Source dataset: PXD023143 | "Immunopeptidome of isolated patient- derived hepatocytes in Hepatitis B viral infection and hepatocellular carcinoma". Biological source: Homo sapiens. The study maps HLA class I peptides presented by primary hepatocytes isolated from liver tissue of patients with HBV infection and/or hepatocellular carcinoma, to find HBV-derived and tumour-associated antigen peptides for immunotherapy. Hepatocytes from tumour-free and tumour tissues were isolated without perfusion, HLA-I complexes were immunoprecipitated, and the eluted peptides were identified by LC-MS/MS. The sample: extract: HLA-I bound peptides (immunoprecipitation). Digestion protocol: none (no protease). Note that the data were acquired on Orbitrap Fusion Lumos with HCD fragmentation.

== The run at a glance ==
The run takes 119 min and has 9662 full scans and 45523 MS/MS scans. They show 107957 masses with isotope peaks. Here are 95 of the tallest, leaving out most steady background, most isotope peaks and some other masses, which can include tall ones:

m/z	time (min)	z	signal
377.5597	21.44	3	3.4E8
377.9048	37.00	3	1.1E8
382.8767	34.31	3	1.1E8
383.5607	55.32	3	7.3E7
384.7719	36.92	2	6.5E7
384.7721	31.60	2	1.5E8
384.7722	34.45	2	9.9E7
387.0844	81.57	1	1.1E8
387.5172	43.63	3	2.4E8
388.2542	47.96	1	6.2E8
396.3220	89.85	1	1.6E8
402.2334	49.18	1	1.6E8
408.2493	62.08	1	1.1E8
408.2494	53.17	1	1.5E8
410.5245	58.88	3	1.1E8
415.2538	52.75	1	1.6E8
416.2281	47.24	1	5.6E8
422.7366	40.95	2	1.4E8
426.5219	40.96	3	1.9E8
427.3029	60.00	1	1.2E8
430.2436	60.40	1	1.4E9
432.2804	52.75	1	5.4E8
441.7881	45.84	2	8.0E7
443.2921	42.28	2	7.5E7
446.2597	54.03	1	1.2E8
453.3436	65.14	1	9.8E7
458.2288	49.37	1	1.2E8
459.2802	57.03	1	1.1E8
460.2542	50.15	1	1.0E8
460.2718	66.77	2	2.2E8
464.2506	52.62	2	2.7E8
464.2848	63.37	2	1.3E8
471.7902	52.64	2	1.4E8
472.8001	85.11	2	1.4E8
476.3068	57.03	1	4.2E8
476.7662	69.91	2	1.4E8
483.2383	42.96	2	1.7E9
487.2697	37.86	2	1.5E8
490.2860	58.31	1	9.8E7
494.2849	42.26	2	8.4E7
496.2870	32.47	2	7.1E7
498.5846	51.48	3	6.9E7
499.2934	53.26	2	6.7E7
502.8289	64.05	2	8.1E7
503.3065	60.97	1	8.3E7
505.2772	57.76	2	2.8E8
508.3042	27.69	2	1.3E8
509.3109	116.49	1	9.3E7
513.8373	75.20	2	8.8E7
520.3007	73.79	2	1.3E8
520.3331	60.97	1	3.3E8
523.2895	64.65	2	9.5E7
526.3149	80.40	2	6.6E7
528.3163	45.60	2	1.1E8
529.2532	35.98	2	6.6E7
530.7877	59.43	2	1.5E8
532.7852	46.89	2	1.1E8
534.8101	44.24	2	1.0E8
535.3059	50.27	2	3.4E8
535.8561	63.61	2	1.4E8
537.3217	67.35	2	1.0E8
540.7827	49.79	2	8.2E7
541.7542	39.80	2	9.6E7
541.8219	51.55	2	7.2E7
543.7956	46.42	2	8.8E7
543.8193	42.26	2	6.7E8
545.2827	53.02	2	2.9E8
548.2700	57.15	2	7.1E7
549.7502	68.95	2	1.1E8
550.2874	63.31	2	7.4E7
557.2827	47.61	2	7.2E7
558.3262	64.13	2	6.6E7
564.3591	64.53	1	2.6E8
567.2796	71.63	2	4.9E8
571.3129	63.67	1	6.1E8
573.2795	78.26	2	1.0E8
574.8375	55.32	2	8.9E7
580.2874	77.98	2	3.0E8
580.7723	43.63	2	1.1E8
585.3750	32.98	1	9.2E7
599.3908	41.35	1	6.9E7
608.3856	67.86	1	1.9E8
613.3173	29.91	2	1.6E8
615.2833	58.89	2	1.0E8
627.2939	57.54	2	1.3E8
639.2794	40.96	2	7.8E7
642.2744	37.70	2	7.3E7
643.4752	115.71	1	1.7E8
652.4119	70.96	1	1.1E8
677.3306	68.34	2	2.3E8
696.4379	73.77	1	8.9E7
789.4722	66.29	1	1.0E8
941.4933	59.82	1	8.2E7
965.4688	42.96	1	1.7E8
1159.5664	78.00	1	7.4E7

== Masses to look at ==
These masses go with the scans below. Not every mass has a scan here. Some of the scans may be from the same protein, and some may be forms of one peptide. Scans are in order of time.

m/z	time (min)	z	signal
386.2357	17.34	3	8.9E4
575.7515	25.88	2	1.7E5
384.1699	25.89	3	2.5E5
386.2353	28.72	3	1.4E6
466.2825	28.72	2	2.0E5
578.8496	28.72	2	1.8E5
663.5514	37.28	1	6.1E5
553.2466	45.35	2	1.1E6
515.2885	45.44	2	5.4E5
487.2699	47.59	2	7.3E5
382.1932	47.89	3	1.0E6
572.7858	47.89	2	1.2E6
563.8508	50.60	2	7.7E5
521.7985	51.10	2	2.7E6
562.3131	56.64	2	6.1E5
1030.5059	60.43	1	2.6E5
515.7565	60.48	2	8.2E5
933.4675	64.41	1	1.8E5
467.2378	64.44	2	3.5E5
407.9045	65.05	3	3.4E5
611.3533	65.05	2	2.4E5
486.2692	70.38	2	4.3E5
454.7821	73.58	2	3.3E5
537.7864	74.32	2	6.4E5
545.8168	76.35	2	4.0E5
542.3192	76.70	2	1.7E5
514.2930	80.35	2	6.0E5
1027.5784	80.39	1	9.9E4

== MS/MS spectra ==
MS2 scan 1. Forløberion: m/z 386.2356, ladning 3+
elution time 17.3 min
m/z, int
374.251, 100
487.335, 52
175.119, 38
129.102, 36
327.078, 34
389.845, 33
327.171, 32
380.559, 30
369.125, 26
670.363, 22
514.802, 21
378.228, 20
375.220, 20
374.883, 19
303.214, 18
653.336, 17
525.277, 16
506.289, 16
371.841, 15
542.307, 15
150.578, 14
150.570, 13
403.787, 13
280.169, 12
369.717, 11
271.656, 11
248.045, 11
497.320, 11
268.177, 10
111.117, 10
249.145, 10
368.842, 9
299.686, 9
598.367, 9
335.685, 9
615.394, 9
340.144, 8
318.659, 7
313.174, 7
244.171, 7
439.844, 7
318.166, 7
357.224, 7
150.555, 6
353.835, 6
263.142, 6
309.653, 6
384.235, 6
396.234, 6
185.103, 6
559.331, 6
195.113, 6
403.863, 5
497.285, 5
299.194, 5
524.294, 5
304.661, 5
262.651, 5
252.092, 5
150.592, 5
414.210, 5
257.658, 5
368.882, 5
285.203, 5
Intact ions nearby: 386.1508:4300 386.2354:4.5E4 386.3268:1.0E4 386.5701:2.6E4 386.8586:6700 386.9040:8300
Peptide: KRQEQIAKR
Certainty: 99%
Source protein: Small ribosomal subunit protein eS6 (RPS6, P62753)
Marked peaks: 175.119 y1; 244.171 y4²⁺; 262.651 b4-H2O²⁺; 263.142 b4-NH3²⁺; 268.177 b2-NH3; 271.656 b4²⁺; 285.203 b2; 299.686 y5-NH3²⁺; 303.214 y2; 327.171 b5-NH3²⁺; 335.685 b5²⁺; 357.224 y3-NH3; 374.251 y3; 380.559 precursor-NH3³⁺; 396.234 b3-NH3; 414.210 int. RQE; 487.335 y4; 506.289 y8-NH3²⁺; 514.802 y8²⁺; 524.294 b4-H2O; 525.277 b4-NH3; 542.307 b4; 598.367 y5-NH3; 615.394 y5; 653.336 b5-NH3; 670.363 b5

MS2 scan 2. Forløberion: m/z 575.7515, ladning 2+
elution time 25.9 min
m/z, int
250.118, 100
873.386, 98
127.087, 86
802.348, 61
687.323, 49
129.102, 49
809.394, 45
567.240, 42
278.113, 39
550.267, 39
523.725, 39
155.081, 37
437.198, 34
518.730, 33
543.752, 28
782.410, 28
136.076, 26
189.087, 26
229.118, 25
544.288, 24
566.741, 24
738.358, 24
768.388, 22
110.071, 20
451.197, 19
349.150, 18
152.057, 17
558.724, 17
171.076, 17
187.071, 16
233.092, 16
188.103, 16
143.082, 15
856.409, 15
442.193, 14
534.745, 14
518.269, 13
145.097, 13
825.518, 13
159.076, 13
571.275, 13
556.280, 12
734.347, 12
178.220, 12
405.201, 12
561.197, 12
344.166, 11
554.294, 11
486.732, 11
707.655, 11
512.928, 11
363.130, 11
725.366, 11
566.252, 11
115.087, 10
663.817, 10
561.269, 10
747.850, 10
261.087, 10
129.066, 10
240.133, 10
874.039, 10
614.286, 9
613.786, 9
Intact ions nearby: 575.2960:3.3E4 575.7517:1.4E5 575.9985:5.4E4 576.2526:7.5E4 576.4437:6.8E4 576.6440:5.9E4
Peptide: NYADHVREM[Oxidation]
Certainty: 99%
Source protein: Oxaloacetate tautomerase FAHD1, mitochondrial (FAHD1, Q6P587)
Marked peaks: 110.071 imm(H); 136.076 imm(Y); 159.076 int. AD-CO; 187.071 int. AD; 250.118 a2; 261.087 b2-NH3; 278.113 b2; 344.166 y5²⁺; 349.150 b3; 405.201 y7-CH4SO²⁺; 437.198 y7²⁺; 451.197 y3; 486.732 y8-CH4SO²⁺; 518.730 y8²⁺; 543.752 precursor-CH4SO²⁺; 550.267 y4; 566.741 precursor-H2O²⁺; 567.240 precursor-NH3²⁺; 687.323 y5; 738.358 y6-CH4SO; 802.348 y6; 809.394 y7-CH4SO; 856.409 b7; 873.386 y7

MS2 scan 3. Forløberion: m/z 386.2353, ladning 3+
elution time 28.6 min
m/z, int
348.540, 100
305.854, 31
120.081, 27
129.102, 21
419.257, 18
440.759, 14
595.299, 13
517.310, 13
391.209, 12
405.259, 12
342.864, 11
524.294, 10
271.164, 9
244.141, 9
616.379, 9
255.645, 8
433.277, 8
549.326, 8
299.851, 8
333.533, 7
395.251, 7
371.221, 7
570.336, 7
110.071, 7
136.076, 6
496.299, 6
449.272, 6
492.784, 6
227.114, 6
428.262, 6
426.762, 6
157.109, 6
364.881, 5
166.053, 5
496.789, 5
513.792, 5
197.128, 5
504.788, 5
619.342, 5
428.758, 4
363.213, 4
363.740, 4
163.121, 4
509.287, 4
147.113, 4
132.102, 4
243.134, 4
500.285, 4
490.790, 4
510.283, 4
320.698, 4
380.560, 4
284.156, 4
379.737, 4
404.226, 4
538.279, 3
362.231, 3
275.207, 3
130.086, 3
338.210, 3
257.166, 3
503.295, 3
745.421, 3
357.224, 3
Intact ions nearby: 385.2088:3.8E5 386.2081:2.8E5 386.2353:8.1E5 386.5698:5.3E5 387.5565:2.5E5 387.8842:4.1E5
Peptide: RRVEVTRQL
Certainty: 99%
Source protein: E3 ISG15--protein ligase HERC5 (HERC5, Q9UII4)
Marked peaks: 132.102 y1; 157.109 b2²⁺; 243.134 y2-NH3; 271.164 b4²⁺; 320.698 b5²⁺; 371.221 b6²⁺; 380.560 precursor-NH3³⁺; 395.251 b3-NH3; 440.759 b7-NH3²⁺; 449.272 b7²⁺; 500.285 y4-NH3; 504.788 b8-NH3²⁺; 517.310 y4; 524.294 b4-NH3; 616.379 y5; 745.421 y6

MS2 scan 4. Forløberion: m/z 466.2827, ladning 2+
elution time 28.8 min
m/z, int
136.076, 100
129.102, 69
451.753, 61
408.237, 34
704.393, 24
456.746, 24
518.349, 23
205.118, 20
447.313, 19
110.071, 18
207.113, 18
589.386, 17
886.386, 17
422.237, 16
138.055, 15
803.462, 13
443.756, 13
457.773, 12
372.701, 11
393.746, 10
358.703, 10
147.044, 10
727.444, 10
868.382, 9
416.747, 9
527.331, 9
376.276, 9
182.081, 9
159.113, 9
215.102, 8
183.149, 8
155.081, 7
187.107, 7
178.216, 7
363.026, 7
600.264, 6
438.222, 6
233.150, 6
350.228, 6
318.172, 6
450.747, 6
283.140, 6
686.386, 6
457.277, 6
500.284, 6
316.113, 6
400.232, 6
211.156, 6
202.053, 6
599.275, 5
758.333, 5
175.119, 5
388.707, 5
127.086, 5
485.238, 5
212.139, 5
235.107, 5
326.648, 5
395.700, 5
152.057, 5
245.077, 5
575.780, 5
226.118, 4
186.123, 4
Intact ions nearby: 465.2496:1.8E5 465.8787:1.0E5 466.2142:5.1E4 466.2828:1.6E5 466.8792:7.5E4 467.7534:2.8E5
Peptide: KVNGKSLSV
Certainty: 90%
Source protein: Phosphatidylinositol 4-phosphate 3-kinase C2 domain-containing subunit alpha (PIK3C2A, O00443)
Marked peaks: 187.107 y2-H2O; 205.118 y2; 457.277 precursor-H2O²⁺; 457.773 precursor-NH3²⁺; 527.331 b5; 686.386 y7-H2O; 704.393 y7; 727.444 b7; 803.462 y8

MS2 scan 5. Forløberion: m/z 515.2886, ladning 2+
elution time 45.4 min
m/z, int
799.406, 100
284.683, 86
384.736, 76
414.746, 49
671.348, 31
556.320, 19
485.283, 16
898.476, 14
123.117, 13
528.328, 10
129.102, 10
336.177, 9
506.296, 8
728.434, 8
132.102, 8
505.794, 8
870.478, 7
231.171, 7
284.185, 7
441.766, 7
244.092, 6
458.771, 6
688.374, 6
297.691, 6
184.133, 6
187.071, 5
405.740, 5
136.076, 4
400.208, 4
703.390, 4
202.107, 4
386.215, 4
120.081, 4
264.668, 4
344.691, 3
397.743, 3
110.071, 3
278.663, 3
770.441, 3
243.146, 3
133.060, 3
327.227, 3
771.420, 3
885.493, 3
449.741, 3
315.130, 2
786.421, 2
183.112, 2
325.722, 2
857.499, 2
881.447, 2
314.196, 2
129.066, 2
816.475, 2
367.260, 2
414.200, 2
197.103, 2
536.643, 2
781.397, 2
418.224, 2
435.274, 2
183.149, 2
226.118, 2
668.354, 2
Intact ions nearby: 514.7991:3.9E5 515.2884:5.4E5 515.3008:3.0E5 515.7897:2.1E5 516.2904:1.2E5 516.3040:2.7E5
Peptide: RQTVADQVL
Certainty: 99%
Source protein: Eukaryotic translation initiation factor 6 (EIF6, P56537)
Marked peaks: 132.102 y1; 231.171 y2; 243.146 b4²⁺; 278.663 b5²⁺; 315.130 int. ADQ; 336.177 b6²⁺; 386.215 b3; 400.208 b7²⁺; 414.200 int. VADQ; 449.741 b8²⁺; 485.283 b4; 528.328 a5; 556.320 b5; 671.348 b6; 781.397 b7-H2O; 799.406 b7; 870.478 a8; 881.447 b8-NH3; 898.476 b8

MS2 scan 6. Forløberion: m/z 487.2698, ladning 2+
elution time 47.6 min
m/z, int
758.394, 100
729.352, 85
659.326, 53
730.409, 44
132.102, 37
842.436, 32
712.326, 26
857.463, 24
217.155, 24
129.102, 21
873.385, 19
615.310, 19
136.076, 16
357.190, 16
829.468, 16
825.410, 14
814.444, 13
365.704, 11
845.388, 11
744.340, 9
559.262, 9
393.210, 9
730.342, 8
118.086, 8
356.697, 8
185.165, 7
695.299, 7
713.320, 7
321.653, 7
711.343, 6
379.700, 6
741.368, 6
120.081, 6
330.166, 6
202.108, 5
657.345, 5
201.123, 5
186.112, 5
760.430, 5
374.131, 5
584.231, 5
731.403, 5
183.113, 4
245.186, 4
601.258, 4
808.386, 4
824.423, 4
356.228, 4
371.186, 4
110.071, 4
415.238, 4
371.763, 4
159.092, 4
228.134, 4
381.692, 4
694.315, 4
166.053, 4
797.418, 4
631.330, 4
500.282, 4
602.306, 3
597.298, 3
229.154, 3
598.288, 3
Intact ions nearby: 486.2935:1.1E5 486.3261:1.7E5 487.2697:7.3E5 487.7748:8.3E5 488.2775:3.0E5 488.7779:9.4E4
Peptide: KLNSGDNLI
Certainty: 99%
Source protein: E3 ubiquitin-protein ligase BRE1A (RNF20, Q5VTR2)
Marked peaks: 132.102 y1; 245.186 y2; 356.228 b3; 374.131 int. NSGD; 500.282 b5; 597.298 b6-H2O; 598.288 b6-NH3; 615.310 b6; 711.343 b7-H2O; 712.326 b7-NH3; 729.352 b7; 814.444 a8; 824.423 b8-H2O; 825.410 b8-NH3; 842.436 b8

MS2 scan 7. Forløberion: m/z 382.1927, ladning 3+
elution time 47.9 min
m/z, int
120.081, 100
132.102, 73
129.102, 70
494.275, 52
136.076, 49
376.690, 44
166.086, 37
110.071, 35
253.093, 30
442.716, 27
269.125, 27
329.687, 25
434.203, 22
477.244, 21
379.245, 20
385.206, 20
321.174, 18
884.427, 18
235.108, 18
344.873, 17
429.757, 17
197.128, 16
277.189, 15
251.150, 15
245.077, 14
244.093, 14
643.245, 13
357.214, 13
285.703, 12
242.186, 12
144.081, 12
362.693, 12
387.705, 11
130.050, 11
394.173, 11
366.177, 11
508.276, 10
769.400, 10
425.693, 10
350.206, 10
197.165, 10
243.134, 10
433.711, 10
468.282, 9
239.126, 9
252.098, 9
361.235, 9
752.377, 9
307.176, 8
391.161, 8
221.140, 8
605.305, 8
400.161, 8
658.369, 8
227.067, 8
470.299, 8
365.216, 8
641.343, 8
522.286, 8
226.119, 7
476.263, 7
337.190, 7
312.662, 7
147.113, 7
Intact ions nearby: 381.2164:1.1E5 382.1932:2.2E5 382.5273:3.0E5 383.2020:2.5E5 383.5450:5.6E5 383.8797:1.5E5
Peptide: KLHDFQDEI
Certainty: 99%
Source protein: E3 ubiquitin-protein ligase BRE1A (RNF20, Q5VTR2)
Marked peaks: 110.071 imm(H); 120.081 imm(F); 132.102 y1; 227.067 int. DE-H2O; 239.126 b4-NH3²⁺; 242.186 b2; 243.134 y2-H2O; 244.093 int. QD; 245.077 int. DE; 251.150 int. LH; 253.093 int. HD; 312.662 b5-NH3²⁺; 321.174 b5²⁺; 361.235 b3-H2O; 366.177 int. LHD; 376.690 b6-NH3²⁺; 379.245 b3; 385.206 b6²⁺; 391.161 int. DFQ; 400.161 int. HDF; 433.711 b7-H2O²⁺; 434.203 b7-NH3²⁺; 442.716 b7²⁺; 476.263 b4-H2O; 477.244 b4-NH3; 494.275 b4; 641.343 b5; 752.377 b6-NH3; 769.400 b6; 884.427 b7

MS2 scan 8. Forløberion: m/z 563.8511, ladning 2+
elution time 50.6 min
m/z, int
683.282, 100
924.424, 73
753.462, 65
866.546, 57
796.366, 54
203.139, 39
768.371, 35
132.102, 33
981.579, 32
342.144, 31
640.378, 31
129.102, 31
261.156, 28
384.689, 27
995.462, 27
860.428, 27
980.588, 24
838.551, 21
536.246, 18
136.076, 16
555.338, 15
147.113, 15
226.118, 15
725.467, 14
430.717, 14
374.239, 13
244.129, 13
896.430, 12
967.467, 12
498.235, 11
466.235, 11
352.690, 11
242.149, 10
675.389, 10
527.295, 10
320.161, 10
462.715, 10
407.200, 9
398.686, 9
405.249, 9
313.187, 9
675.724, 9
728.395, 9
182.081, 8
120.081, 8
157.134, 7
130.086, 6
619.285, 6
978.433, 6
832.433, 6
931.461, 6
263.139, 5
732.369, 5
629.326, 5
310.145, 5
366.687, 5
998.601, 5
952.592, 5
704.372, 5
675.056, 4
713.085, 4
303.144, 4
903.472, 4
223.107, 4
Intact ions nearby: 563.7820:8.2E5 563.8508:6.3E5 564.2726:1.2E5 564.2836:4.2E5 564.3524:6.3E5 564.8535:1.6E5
Peptide: GALRIEILNK
Certainty: 60%
Not ruled out: RQLELILNK [30%]
The evidence is split between these peptides.
Marked peaks (top candidate): 129.102 y1-H2O; 130.086 y1-NH3; 147.113 y1; 242.149 b3; 244.129 y2-NH3; 261.156 y2; 374.239 y3; 555.338 precursor-NH3²⁺; 640.378 b6; 725.467 a7; 753.462 b7; 838.551 a8; 866.546 b8; 952.592 a9; 980.588 b9
Likely also present: YRTDM[Oxidation]IQAL/2 at m/z 563.78, with 132.102 y1; 203.139 y2; 536.246 b4; 683.282 b5; 796.366 b6; 924.424 b7; 995.462 b8

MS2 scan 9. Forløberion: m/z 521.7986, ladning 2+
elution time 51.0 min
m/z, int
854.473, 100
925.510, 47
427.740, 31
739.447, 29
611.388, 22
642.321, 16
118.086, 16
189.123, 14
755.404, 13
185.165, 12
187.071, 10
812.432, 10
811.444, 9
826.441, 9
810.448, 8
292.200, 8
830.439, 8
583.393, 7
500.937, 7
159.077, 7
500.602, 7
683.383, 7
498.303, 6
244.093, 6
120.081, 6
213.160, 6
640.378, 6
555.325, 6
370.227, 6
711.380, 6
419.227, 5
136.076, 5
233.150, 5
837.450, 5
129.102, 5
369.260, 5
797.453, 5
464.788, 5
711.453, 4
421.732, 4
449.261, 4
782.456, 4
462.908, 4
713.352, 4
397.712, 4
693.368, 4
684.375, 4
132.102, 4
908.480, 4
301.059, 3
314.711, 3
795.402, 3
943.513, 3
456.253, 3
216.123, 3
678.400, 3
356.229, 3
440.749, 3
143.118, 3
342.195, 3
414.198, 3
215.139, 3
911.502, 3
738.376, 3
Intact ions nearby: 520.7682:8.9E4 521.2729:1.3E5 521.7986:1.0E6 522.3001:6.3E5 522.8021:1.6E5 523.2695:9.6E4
Peptide: VLREIQDAV
Certainty: 99%
Source protein: Antigen peptide transporter 2 (TAP2, Q03519)
Marked peaks: 118.086 y1; 159.077 int. DA-CO; 185.165 a2; 187.071 int. DA; 189.123 y2; 213.160 b2; 244.093 int. QD; 369.260 b3; 370.227 b6²⁺; 414.198 y4-H2O; 419.227 b7-NH3²⁺; 427.740 b7²⁺; 498.303 b4; 583.393 a5; 611.388 b5; 711.453 a6; 739.447 b6; 812.432 y7-H2O; 830.439 y7; 837.450 b7-NH3; 854.473 b7; 908.480 b8-NH3; 925.510 b8; 943.513 y8

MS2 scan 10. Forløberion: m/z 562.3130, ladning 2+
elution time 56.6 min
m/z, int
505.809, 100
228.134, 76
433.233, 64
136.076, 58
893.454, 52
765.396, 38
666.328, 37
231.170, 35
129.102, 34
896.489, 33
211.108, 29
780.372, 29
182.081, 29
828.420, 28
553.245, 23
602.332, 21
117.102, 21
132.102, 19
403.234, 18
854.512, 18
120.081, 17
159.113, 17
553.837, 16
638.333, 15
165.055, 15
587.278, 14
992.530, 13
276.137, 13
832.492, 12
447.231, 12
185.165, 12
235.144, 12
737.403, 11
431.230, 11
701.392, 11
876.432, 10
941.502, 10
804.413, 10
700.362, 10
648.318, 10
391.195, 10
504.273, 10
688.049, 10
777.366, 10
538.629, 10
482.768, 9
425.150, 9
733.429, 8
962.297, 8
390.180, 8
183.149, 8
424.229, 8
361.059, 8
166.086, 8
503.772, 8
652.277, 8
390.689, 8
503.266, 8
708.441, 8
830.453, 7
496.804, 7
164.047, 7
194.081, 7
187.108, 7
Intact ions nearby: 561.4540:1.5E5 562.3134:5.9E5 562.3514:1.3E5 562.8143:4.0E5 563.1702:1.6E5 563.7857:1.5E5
Peptide: VQYNM[Oxidation]KIVI
Certainty: 99%
Source protein: Rab-like protein 6 (RABL6, Q3YEC7)
Marked peaks: 132.102 y1; 136.076 imm(Y); 211.108 b2-NH3; 228.134 b2; 231.170 y2; 390.180 int. NM[Oxidation]K; 390.689 b6²⁺; 391.195 b3; 425.150 int. YNM[Oxidation]; 447.231 b7²⁺; 503.266 int. NM[Oxidation]KI; 553.245 int. YNM[Oxidation]K; 652.277 b5; 733.429 y6; 780.372 b6; 832.492 y7-CH4SO; 876.432 b7-NH3; 893.454 b7; 896.489 y7; 992.530 b8

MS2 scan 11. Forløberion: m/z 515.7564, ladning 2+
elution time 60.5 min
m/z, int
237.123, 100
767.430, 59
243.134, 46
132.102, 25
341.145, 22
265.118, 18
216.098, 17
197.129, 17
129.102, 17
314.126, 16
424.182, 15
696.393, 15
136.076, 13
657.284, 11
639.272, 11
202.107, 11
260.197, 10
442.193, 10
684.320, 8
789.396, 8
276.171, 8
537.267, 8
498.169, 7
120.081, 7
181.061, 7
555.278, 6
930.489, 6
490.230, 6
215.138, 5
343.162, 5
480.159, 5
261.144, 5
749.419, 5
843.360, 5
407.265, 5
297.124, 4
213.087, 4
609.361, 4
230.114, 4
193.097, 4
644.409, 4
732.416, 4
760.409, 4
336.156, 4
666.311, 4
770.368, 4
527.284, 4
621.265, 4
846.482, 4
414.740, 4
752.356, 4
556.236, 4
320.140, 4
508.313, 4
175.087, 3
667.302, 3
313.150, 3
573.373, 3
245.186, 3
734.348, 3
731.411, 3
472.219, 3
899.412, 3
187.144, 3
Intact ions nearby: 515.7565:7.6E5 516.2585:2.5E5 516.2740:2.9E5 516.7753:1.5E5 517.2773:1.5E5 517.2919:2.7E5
Peptide: SQPDQTLEI
Certainty: 99%
Source protein: S-adenosylmethionine decarboxylase proenzyme (AMD1, P17707)
Marked peaks: 132.102 y1; 216.098 b2; 243.134 y2-H2O; 261.144 y2; 313.150 b3; 341.145 int. QPD; 442.193 int. PDQT; 555.278 int. PDQTL; 556.236 b5; 639.272 b6-H2O; 657.284 b6; 684.320 int. PDQTLE; 752.356 b7-H2O; 770.368 b7; 899.412 b8
Likely also present: TYASTTFKL/2 at m/z 516.27, with 260.197 y2; 265.118 b2; 336.156 b3; 407.265 y3; 508.313 y4; 609.361 y5; 696.393 y6; 767.430 y7; 930.489 y8

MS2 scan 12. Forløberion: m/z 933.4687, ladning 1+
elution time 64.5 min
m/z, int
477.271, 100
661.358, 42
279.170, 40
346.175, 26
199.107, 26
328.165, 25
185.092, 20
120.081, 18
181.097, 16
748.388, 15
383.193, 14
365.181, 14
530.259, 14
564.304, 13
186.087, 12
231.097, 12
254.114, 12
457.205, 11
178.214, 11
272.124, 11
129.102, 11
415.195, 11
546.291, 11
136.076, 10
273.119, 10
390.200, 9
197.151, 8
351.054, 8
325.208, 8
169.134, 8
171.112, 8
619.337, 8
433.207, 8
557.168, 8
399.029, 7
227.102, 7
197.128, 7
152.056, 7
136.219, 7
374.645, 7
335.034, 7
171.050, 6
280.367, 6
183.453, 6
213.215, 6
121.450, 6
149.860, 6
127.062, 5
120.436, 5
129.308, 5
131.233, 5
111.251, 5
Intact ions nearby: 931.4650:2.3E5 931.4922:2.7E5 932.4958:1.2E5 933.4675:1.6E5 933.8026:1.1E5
Peptide: GQSPSPTFI
Certainty: 99%
Source protein: Protein Tob2 (TOB2, Q14106)
Marked peaks: 120.081 imm(F); 186.087 b2; 254.114 int. SPS-H2O; 272.124 int. SPS; 273.119 b3; 279.170 y2; 328.165 int. PTF-H2O; 346.175 int. PTF; 383.193 int. PSPT; 433.207 int. SPTF; 457.205 b5; 477.271 y4; 530.259 int. PSPTF; 546.291 y5-H2O; 564.304 y5; 661.358 y6; 748.388 y7

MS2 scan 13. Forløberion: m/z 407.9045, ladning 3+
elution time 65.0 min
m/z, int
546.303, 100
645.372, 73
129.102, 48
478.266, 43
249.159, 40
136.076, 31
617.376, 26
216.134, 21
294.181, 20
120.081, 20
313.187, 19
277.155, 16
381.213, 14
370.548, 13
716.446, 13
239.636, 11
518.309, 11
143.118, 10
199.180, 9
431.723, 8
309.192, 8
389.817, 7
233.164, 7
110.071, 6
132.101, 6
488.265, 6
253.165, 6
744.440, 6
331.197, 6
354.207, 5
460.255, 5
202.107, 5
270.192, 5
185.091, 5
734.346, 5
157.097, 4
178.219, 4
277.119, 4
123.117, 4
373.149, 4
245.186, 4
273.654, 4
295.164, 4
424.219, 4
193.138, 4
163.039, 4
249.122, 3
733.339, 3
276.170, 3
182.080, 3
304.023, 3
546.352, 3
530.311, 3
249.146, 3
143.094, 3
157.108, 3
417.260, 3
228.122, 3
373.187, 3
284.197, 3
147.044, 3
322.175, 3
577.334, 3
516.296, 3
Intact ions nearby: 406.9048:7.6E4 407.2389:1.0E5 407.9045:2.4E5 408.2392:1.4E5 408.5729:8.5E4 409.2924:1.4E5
Peptide: LRFEVVPSKF
Certainty: 99%
Source protein: Probable bifunctional dTTP/UTP pyrophosphatase/methyltransferase protein (ASMTL, O95671)
Marked peaks: 120.081 imm(F); 157.097 int. PS-CO; 185.091 int. PS; 216.134 int. SK; 239.636 y4²⁺; 249.122 int. FE-CO; 253.165 b2-NH3; 270.192 b2; 273.654 b4²⁺; 276.170 y2-H2O; 277.119 int. FE; 277.155 y2-NH3; 294.181 y2; 313.187 int. PSK; 381.213 y3; 417.260 b3; 460.255 y4-H2O; 478.266 y4; 518.309 a4; 546.303 b4; 577.334 y5; 617.376 a5; 645.372 b5; 716.446 a6; 744.440 b6

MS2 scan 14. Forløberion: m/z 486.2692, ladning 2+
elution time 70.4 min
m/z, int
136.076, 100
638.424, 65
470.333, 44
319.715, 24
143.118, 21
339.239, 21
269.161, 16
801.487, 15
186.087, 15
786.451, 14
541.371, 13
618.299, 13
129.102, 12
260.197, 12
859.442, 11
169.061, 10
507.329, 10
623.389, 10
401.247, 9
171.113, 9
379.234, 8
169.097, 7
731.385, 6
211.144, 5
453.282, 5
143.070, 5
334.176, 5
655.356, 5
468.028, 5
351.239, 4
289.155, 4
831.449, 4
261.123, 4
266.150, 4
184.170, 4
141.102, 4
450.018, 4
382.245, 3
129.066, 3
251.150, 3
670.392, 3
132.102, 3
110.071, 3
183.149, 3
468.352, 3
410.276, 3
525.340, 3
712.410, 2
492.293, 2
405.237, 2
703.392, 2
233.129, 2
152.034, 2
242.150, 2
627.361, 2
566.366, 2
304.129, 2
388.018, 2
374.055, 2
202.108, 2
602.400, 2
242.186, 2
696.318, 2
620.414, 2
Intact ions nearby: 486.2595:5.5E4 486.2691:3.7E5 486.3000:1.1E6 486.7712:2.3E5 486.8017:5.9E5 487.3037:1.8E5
Peptide: GQYGLALHL
Certainty: 99%
Source protein: Rab3 GTPase-activating protein non-catalytic subunit (RAB3GAP2, Q9H2M9)
Marked peaks: 110.071 imm(H); 132.102 y1; 136.076 imm(Y); 169.061 b2-NH3; 186.087 b2; 242.150 int. GLA; 251.150 y2-H2O; 269.161 y2; 382.245 y3; 453.282 y4; 566.366 y5; 623.389 y6; 786.451 y7
Likely also present: GLYPAPLKI/2 at m/z 486.30, with 171.113 b2; 260.197 y2; 334.176 b3; 470.333 y4; 541.371 y5; 638.424 y6; 801.487 y7

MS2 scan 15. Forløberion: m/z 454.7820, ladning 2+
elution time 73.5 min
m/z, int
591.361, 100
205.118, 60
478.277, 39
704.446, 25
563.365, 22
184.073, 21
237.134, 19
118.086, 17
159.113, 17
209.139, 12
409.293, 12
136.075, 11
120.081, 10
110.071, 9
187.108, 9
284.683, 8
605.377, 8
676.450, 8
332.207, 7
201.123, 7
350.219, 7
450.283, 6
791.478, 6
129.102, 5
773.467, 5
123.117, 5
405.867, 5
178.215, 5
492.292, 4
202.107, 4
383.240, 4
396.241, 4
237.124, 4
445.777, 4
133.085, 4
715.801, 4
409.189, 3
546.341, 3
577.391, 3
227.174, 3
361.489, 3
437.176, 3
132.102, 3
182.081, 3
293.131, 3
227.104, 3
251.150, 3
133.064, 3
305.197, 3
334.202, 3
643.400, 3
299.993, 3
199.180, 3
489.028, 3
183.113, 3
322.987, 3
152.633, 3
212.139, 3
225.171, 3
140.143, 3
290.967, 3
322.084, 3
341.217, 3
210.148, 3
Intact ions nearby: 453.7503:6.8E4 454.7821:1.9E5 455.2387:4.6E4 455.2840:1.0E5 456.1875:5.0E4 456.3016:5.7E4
Peptide: HVLGALLSV
Certainty: 99%
Source protein: Phosphatidylinositol 4-phosphate 3-kinase C2 domain-containing subunit alpha (PIK3C2A, O00443)
Marked peaks: 110.071 imm(H); 118.086 y1; 183.113 int. LS-H2O; 187.108 y2-H2O; 199.180 int. LL-CO; 201.123 int. LS; 205.118 y2; 209.139 a2; 227.174 int. LL; 237.134 b2; 332.207 b3-H2O; 341.217 int. VLGA; 350.219 b3; 396.241 b8²⁺; 445.777 precursor-H2O²⁺; 450.283 a5; 478.277 b5; 563.365 a6; 591.361 b6; 676.450 a7; 704.446 b7; 773.467 b8-H2O; 791.478 b8

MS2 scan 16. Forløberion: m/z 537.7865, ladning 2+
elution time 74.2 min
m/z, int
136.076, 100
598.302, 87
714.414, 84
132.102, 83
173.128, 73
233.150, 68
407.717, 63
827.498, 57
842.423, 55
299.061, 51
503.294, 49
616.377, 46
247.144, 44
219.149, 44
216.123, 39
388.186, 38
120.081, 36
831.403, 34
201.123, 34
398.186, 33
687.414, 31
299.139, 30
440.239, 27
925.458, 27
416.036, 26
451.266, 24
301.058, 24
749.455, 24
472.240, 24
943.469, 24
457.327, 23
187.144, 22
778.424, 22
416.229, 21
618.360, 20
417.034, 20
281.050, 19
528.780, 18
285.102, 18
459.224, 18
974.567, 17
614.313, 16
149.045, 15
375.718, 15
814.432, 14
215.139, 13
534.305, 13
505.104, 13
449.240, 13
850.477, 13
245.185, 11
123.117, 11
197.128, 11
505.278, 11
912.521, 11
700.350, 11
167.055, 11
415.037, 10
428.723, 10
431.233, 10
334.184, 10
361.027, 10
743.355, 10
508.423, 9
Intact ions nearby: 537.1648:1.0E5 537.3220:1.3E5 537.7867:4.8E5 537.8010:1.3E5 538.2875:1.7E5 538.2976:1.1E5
Peptide: SLLHM[Oxidation]PFTI
Certainty: 99%
Source protein: Antigen peptide transporter 2 (TAP2, Q03519)
Marked peaks: 120.081 imm(F); 132.102 y1; 173.128 a2; 201.123 b2; 215.139 y2-H2O; 233.150 y2; 398.186 int. LHM[Oxidation]; 428.723 y7-H2O²⁺; 451.266 b4; 472.240 b8²⁺; 528.780 precursor-H2O²⁺; 534.305 b5-CH4SO; 598.302 b5; 743.355 y6-H2O; 778.424 b7-CH4SO; 814.432 a7; 842.423 b7; 925.458 b8-H2O; 943.469 b8

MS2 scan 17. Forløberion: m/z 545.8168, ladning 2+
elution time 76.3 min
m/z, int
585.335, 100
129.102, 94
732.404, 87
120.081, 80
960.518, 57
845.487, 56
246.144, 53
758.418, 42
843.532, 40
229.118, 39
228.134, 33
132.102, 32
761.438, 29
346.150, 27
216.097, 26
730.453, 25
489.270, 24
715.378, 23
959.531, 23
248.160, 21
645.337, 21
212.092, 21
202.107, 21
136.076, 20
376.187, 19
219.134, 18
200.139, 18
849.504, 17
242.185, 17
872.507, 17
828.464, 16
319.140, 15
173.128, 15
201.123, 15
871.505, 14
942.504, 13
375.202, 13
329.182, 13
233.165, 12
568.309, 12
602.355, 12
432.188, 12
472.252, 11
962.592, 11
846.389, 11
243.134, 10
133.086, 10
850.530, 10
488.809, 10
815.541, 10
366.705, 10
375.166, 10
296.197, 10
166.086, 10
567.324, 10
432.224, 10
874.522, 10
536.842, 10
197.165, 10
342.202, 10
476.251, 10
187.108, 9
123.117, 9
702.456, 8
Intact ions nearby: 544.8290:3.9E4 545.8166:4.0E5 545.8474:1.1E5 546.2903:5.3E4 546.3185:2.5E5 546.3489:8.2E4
Peptide: KQTNLFLNL
Certainty: 99%
Source protein: Phosphatidylinositol 4-phosphate 3-kinase C2 domain-containing subunit alpha (PIK3C2A, O00443)
Marked peaks: 120.081 imm(F); 132.102 y1; 216.097 int. TN; 228.134 y2-H2O; 229.118 y2-NH3; 246.144 y2; 329.182 int. TNL; 342.202 y3-NH3; 366.705 b6²⁺; 375.202 int. NLF; 472.252 b4; 476.251 int. TNLF; 489.270 y4-NH3; 567.324 b5-H2O; 568.309 b5-NH3; 585.335 b5; 602.355 y5-NH3; 715.378 b6-NH3; 732.404 b6; 828.464 b7-NH3; 845.487 b7; 942.504 b8-NH3; 959.531 b8
Likely also present: KLLDFILKT/2 at m/z 545.85, with 242.185 b2; 248.160 y2; 730.453 b6; 843.532 b7; 849.504 y7; 962.592 y8

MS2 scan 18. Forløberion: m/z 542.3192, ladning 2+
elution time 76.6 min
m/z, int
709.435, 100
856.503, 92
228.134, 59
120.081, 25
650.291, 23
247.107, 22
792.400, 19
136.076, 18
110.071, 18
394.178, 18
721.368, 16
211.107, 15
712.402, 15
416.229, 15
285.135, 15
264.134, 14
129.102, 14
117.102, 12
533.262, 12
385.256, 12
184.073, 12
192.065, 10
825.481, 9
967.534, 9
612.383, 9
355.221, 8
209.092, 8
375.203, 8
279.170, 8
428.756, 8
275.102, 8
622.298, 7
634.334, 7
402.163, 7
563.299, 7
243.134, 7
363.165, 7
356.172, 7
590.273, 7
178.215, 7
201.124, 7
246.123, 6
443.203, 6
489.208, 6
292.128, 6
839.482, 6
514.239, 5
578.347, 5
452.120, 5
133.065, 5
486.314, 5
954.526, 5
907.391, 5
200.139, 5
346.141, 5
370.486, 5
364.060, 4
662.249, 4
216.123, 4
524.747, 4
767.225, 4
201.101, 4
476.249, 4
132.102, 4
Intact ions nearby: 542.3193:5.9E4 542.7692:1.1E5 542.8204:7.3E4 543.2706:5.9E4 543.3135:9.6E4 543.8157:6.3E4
Peptide: VQFPNLPRI
Certainty: 99%
Source protein: Protein DDI1 homolog 2 (DDI2, Q5TDH0)
Marked peaks: 120.081 imm(F); 132.102 y1; 200.139 a2; 211.107 b2-NH3; 228.134 b2; 355.221 y6²⁺; 375.203 b3; 385.256 y3; 428.756 y7²⁺; 612.383 y5; 709.435 y6; 839.482 y7-NH3; 856.503 y7; 967.534 y8-NH3
Likely also present: QYASAFHFL/2 at m/z 542.27, with 279.170 y2; 292.128 b2; 363.165 b3; 416.229 y3; 563.299 y4; 634.334 y5; 721.368 y6; 792.400 y7

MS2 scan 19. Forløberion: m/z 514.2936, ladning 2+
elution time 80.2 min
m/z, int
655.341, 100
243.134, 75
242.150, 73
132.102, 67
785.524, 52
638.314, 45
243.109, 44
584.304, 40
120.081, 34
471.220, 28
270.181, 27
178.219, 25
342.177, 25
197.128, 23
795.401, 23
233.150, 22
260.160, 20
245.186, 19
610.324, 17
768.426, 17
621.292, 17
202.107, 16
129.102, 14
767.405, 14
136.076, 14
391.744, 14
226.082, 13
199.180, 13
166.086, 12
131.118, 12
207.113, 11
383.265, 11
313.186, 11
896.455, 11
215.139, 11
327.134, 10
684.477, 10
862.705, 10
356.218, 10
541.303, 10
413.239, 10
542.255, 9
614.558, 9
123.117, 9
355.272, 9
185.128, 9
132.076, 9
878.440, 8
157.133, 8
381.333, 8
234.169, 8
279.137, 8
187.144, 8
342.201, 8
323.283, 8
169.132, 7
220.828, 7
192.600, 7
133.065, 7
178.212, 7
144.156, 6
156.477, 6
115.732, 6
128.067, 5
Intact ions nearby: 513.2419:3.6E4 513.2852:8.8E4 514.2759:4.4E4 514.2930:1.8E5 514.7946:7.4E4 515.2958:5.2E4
Peptide: NQVELALQI
Certainty: 99%
Source protein: Phosphatidylinositol 4-phosphate 3-kinase C2 domain-containing subunit alpha (PIK3C2A, O00443)
Marked peaks: 132.102 y1; 226.082 b2-NH3; 242.150 y2-H2O; 243.109 b2; 243.134 y2-NH3; 260.160 y2; 313.186 int. ALQ; 342.177 b3; 342.201 int. VEL; 356.218 y3-NH3; 413.239 int. VELA; 471.220 b4; 584.304 b5; 638.314 b6-NH3; 655.341 b6; 768.426 b7

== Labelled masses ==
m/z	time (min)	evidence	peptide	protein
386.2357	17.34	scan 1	KRQEQIAKR	RPS6
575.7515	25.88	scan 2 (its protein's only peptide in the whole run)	NYADHVREM[Oxidation]	FAHD1 (rests on one peptide)
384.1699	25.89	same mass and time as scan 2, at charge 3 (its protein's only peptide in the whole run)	NYADHVREM[Oxidation]	FAHD1 (rests on one peptide)
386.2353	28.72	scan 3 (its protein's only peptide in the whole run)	RRVEVTRQL	HERC5 (rests on one peptide)
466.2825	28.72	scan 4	KVNGKSLSV	PIK3C2A
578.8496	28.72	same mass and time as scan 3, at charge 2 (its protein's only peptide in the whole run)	RRVEVTRQL	HERC5 (rests on one peptide)
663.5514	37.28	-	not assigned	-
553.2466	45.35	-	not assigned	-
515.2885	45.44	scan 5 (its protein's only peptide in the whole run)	RQTVADQVL	EIF6 (rests on one peptide)
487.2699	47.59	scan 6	KLNSGDNLI	RNF20
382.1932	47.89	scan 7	KLHDFQDEI	RNF20
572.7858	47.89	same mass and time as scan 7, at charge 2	KLHDFQDEI	RNF20
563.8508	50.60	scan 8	GALRIEILNK (uncertain)	-
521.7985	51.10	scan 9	VLREIQDAV	TAP2
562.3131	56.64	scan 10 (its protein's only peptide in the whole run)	VQYNM[Oxidation]KIVI	RABL6 (rests on one peptide)
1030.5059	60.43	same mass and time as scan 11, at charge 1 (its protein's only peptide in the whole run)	SQPDQTLEI	AMD1 (rests on one peptide)
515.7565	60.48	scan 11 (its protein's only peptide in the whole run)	SQPDQTLEI	AMD1 (rests on one peptide)
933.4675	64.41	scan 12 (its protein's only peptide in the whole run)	GQSPSPTFI	TOB2 (rests on one peptide)
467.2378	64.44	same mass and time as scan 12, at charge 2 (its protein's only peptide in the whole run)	GQSPSPTFI	TOB2 (rests on one peptide)
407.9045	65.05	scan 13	LRFEVVPSKF	ASMTL
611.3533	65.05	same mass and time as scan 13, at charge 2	LRFEVVPSKF	ASMTL
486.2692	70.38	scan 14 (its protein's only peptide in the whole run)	GQYGLALHL	RAB3GAP2 (rests on one peptide)
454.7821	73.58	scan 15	HVLGALLSV	PIK3C2A
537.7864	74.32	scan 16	SLLHM[Oxidation]PFTI	TAP2
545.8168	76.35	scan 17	KQTNLFLNL	PIK3C2A
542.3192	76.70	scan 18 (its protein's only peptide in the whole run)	VQFPNLPRI	DDI2 (rests on one peptide)
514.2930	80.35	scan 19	NQVELALQI	PIK3C2A
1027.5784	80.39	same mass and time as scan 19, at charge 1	NQVELALQI	PIK3C2A

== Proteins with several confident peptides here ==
- Scans 4, 15, 17 and 19: 4 peptides of Phosphatidylinositol 4-phosphate 3-kinase C2 domain-containing subunit alpha (PIK3C2A, O00443). These scans cover residues 322-330, 559-567, 1029-1037 and 1325-1333 of its 1686 residues.
- Scans 6 and 7: 2 peptides of E3 ubiquitin-protein ligase BRE1A (RNF20, Q5VTR2). These scans cover residues 205-213 and 857-865 of its 975 residues.
- Scans 9 and 16: 2 peptides of Antigen peptide transporter 2 (TAP2, Q03519). These scans cover residues 296-304 and 317-325 of its 686 residues.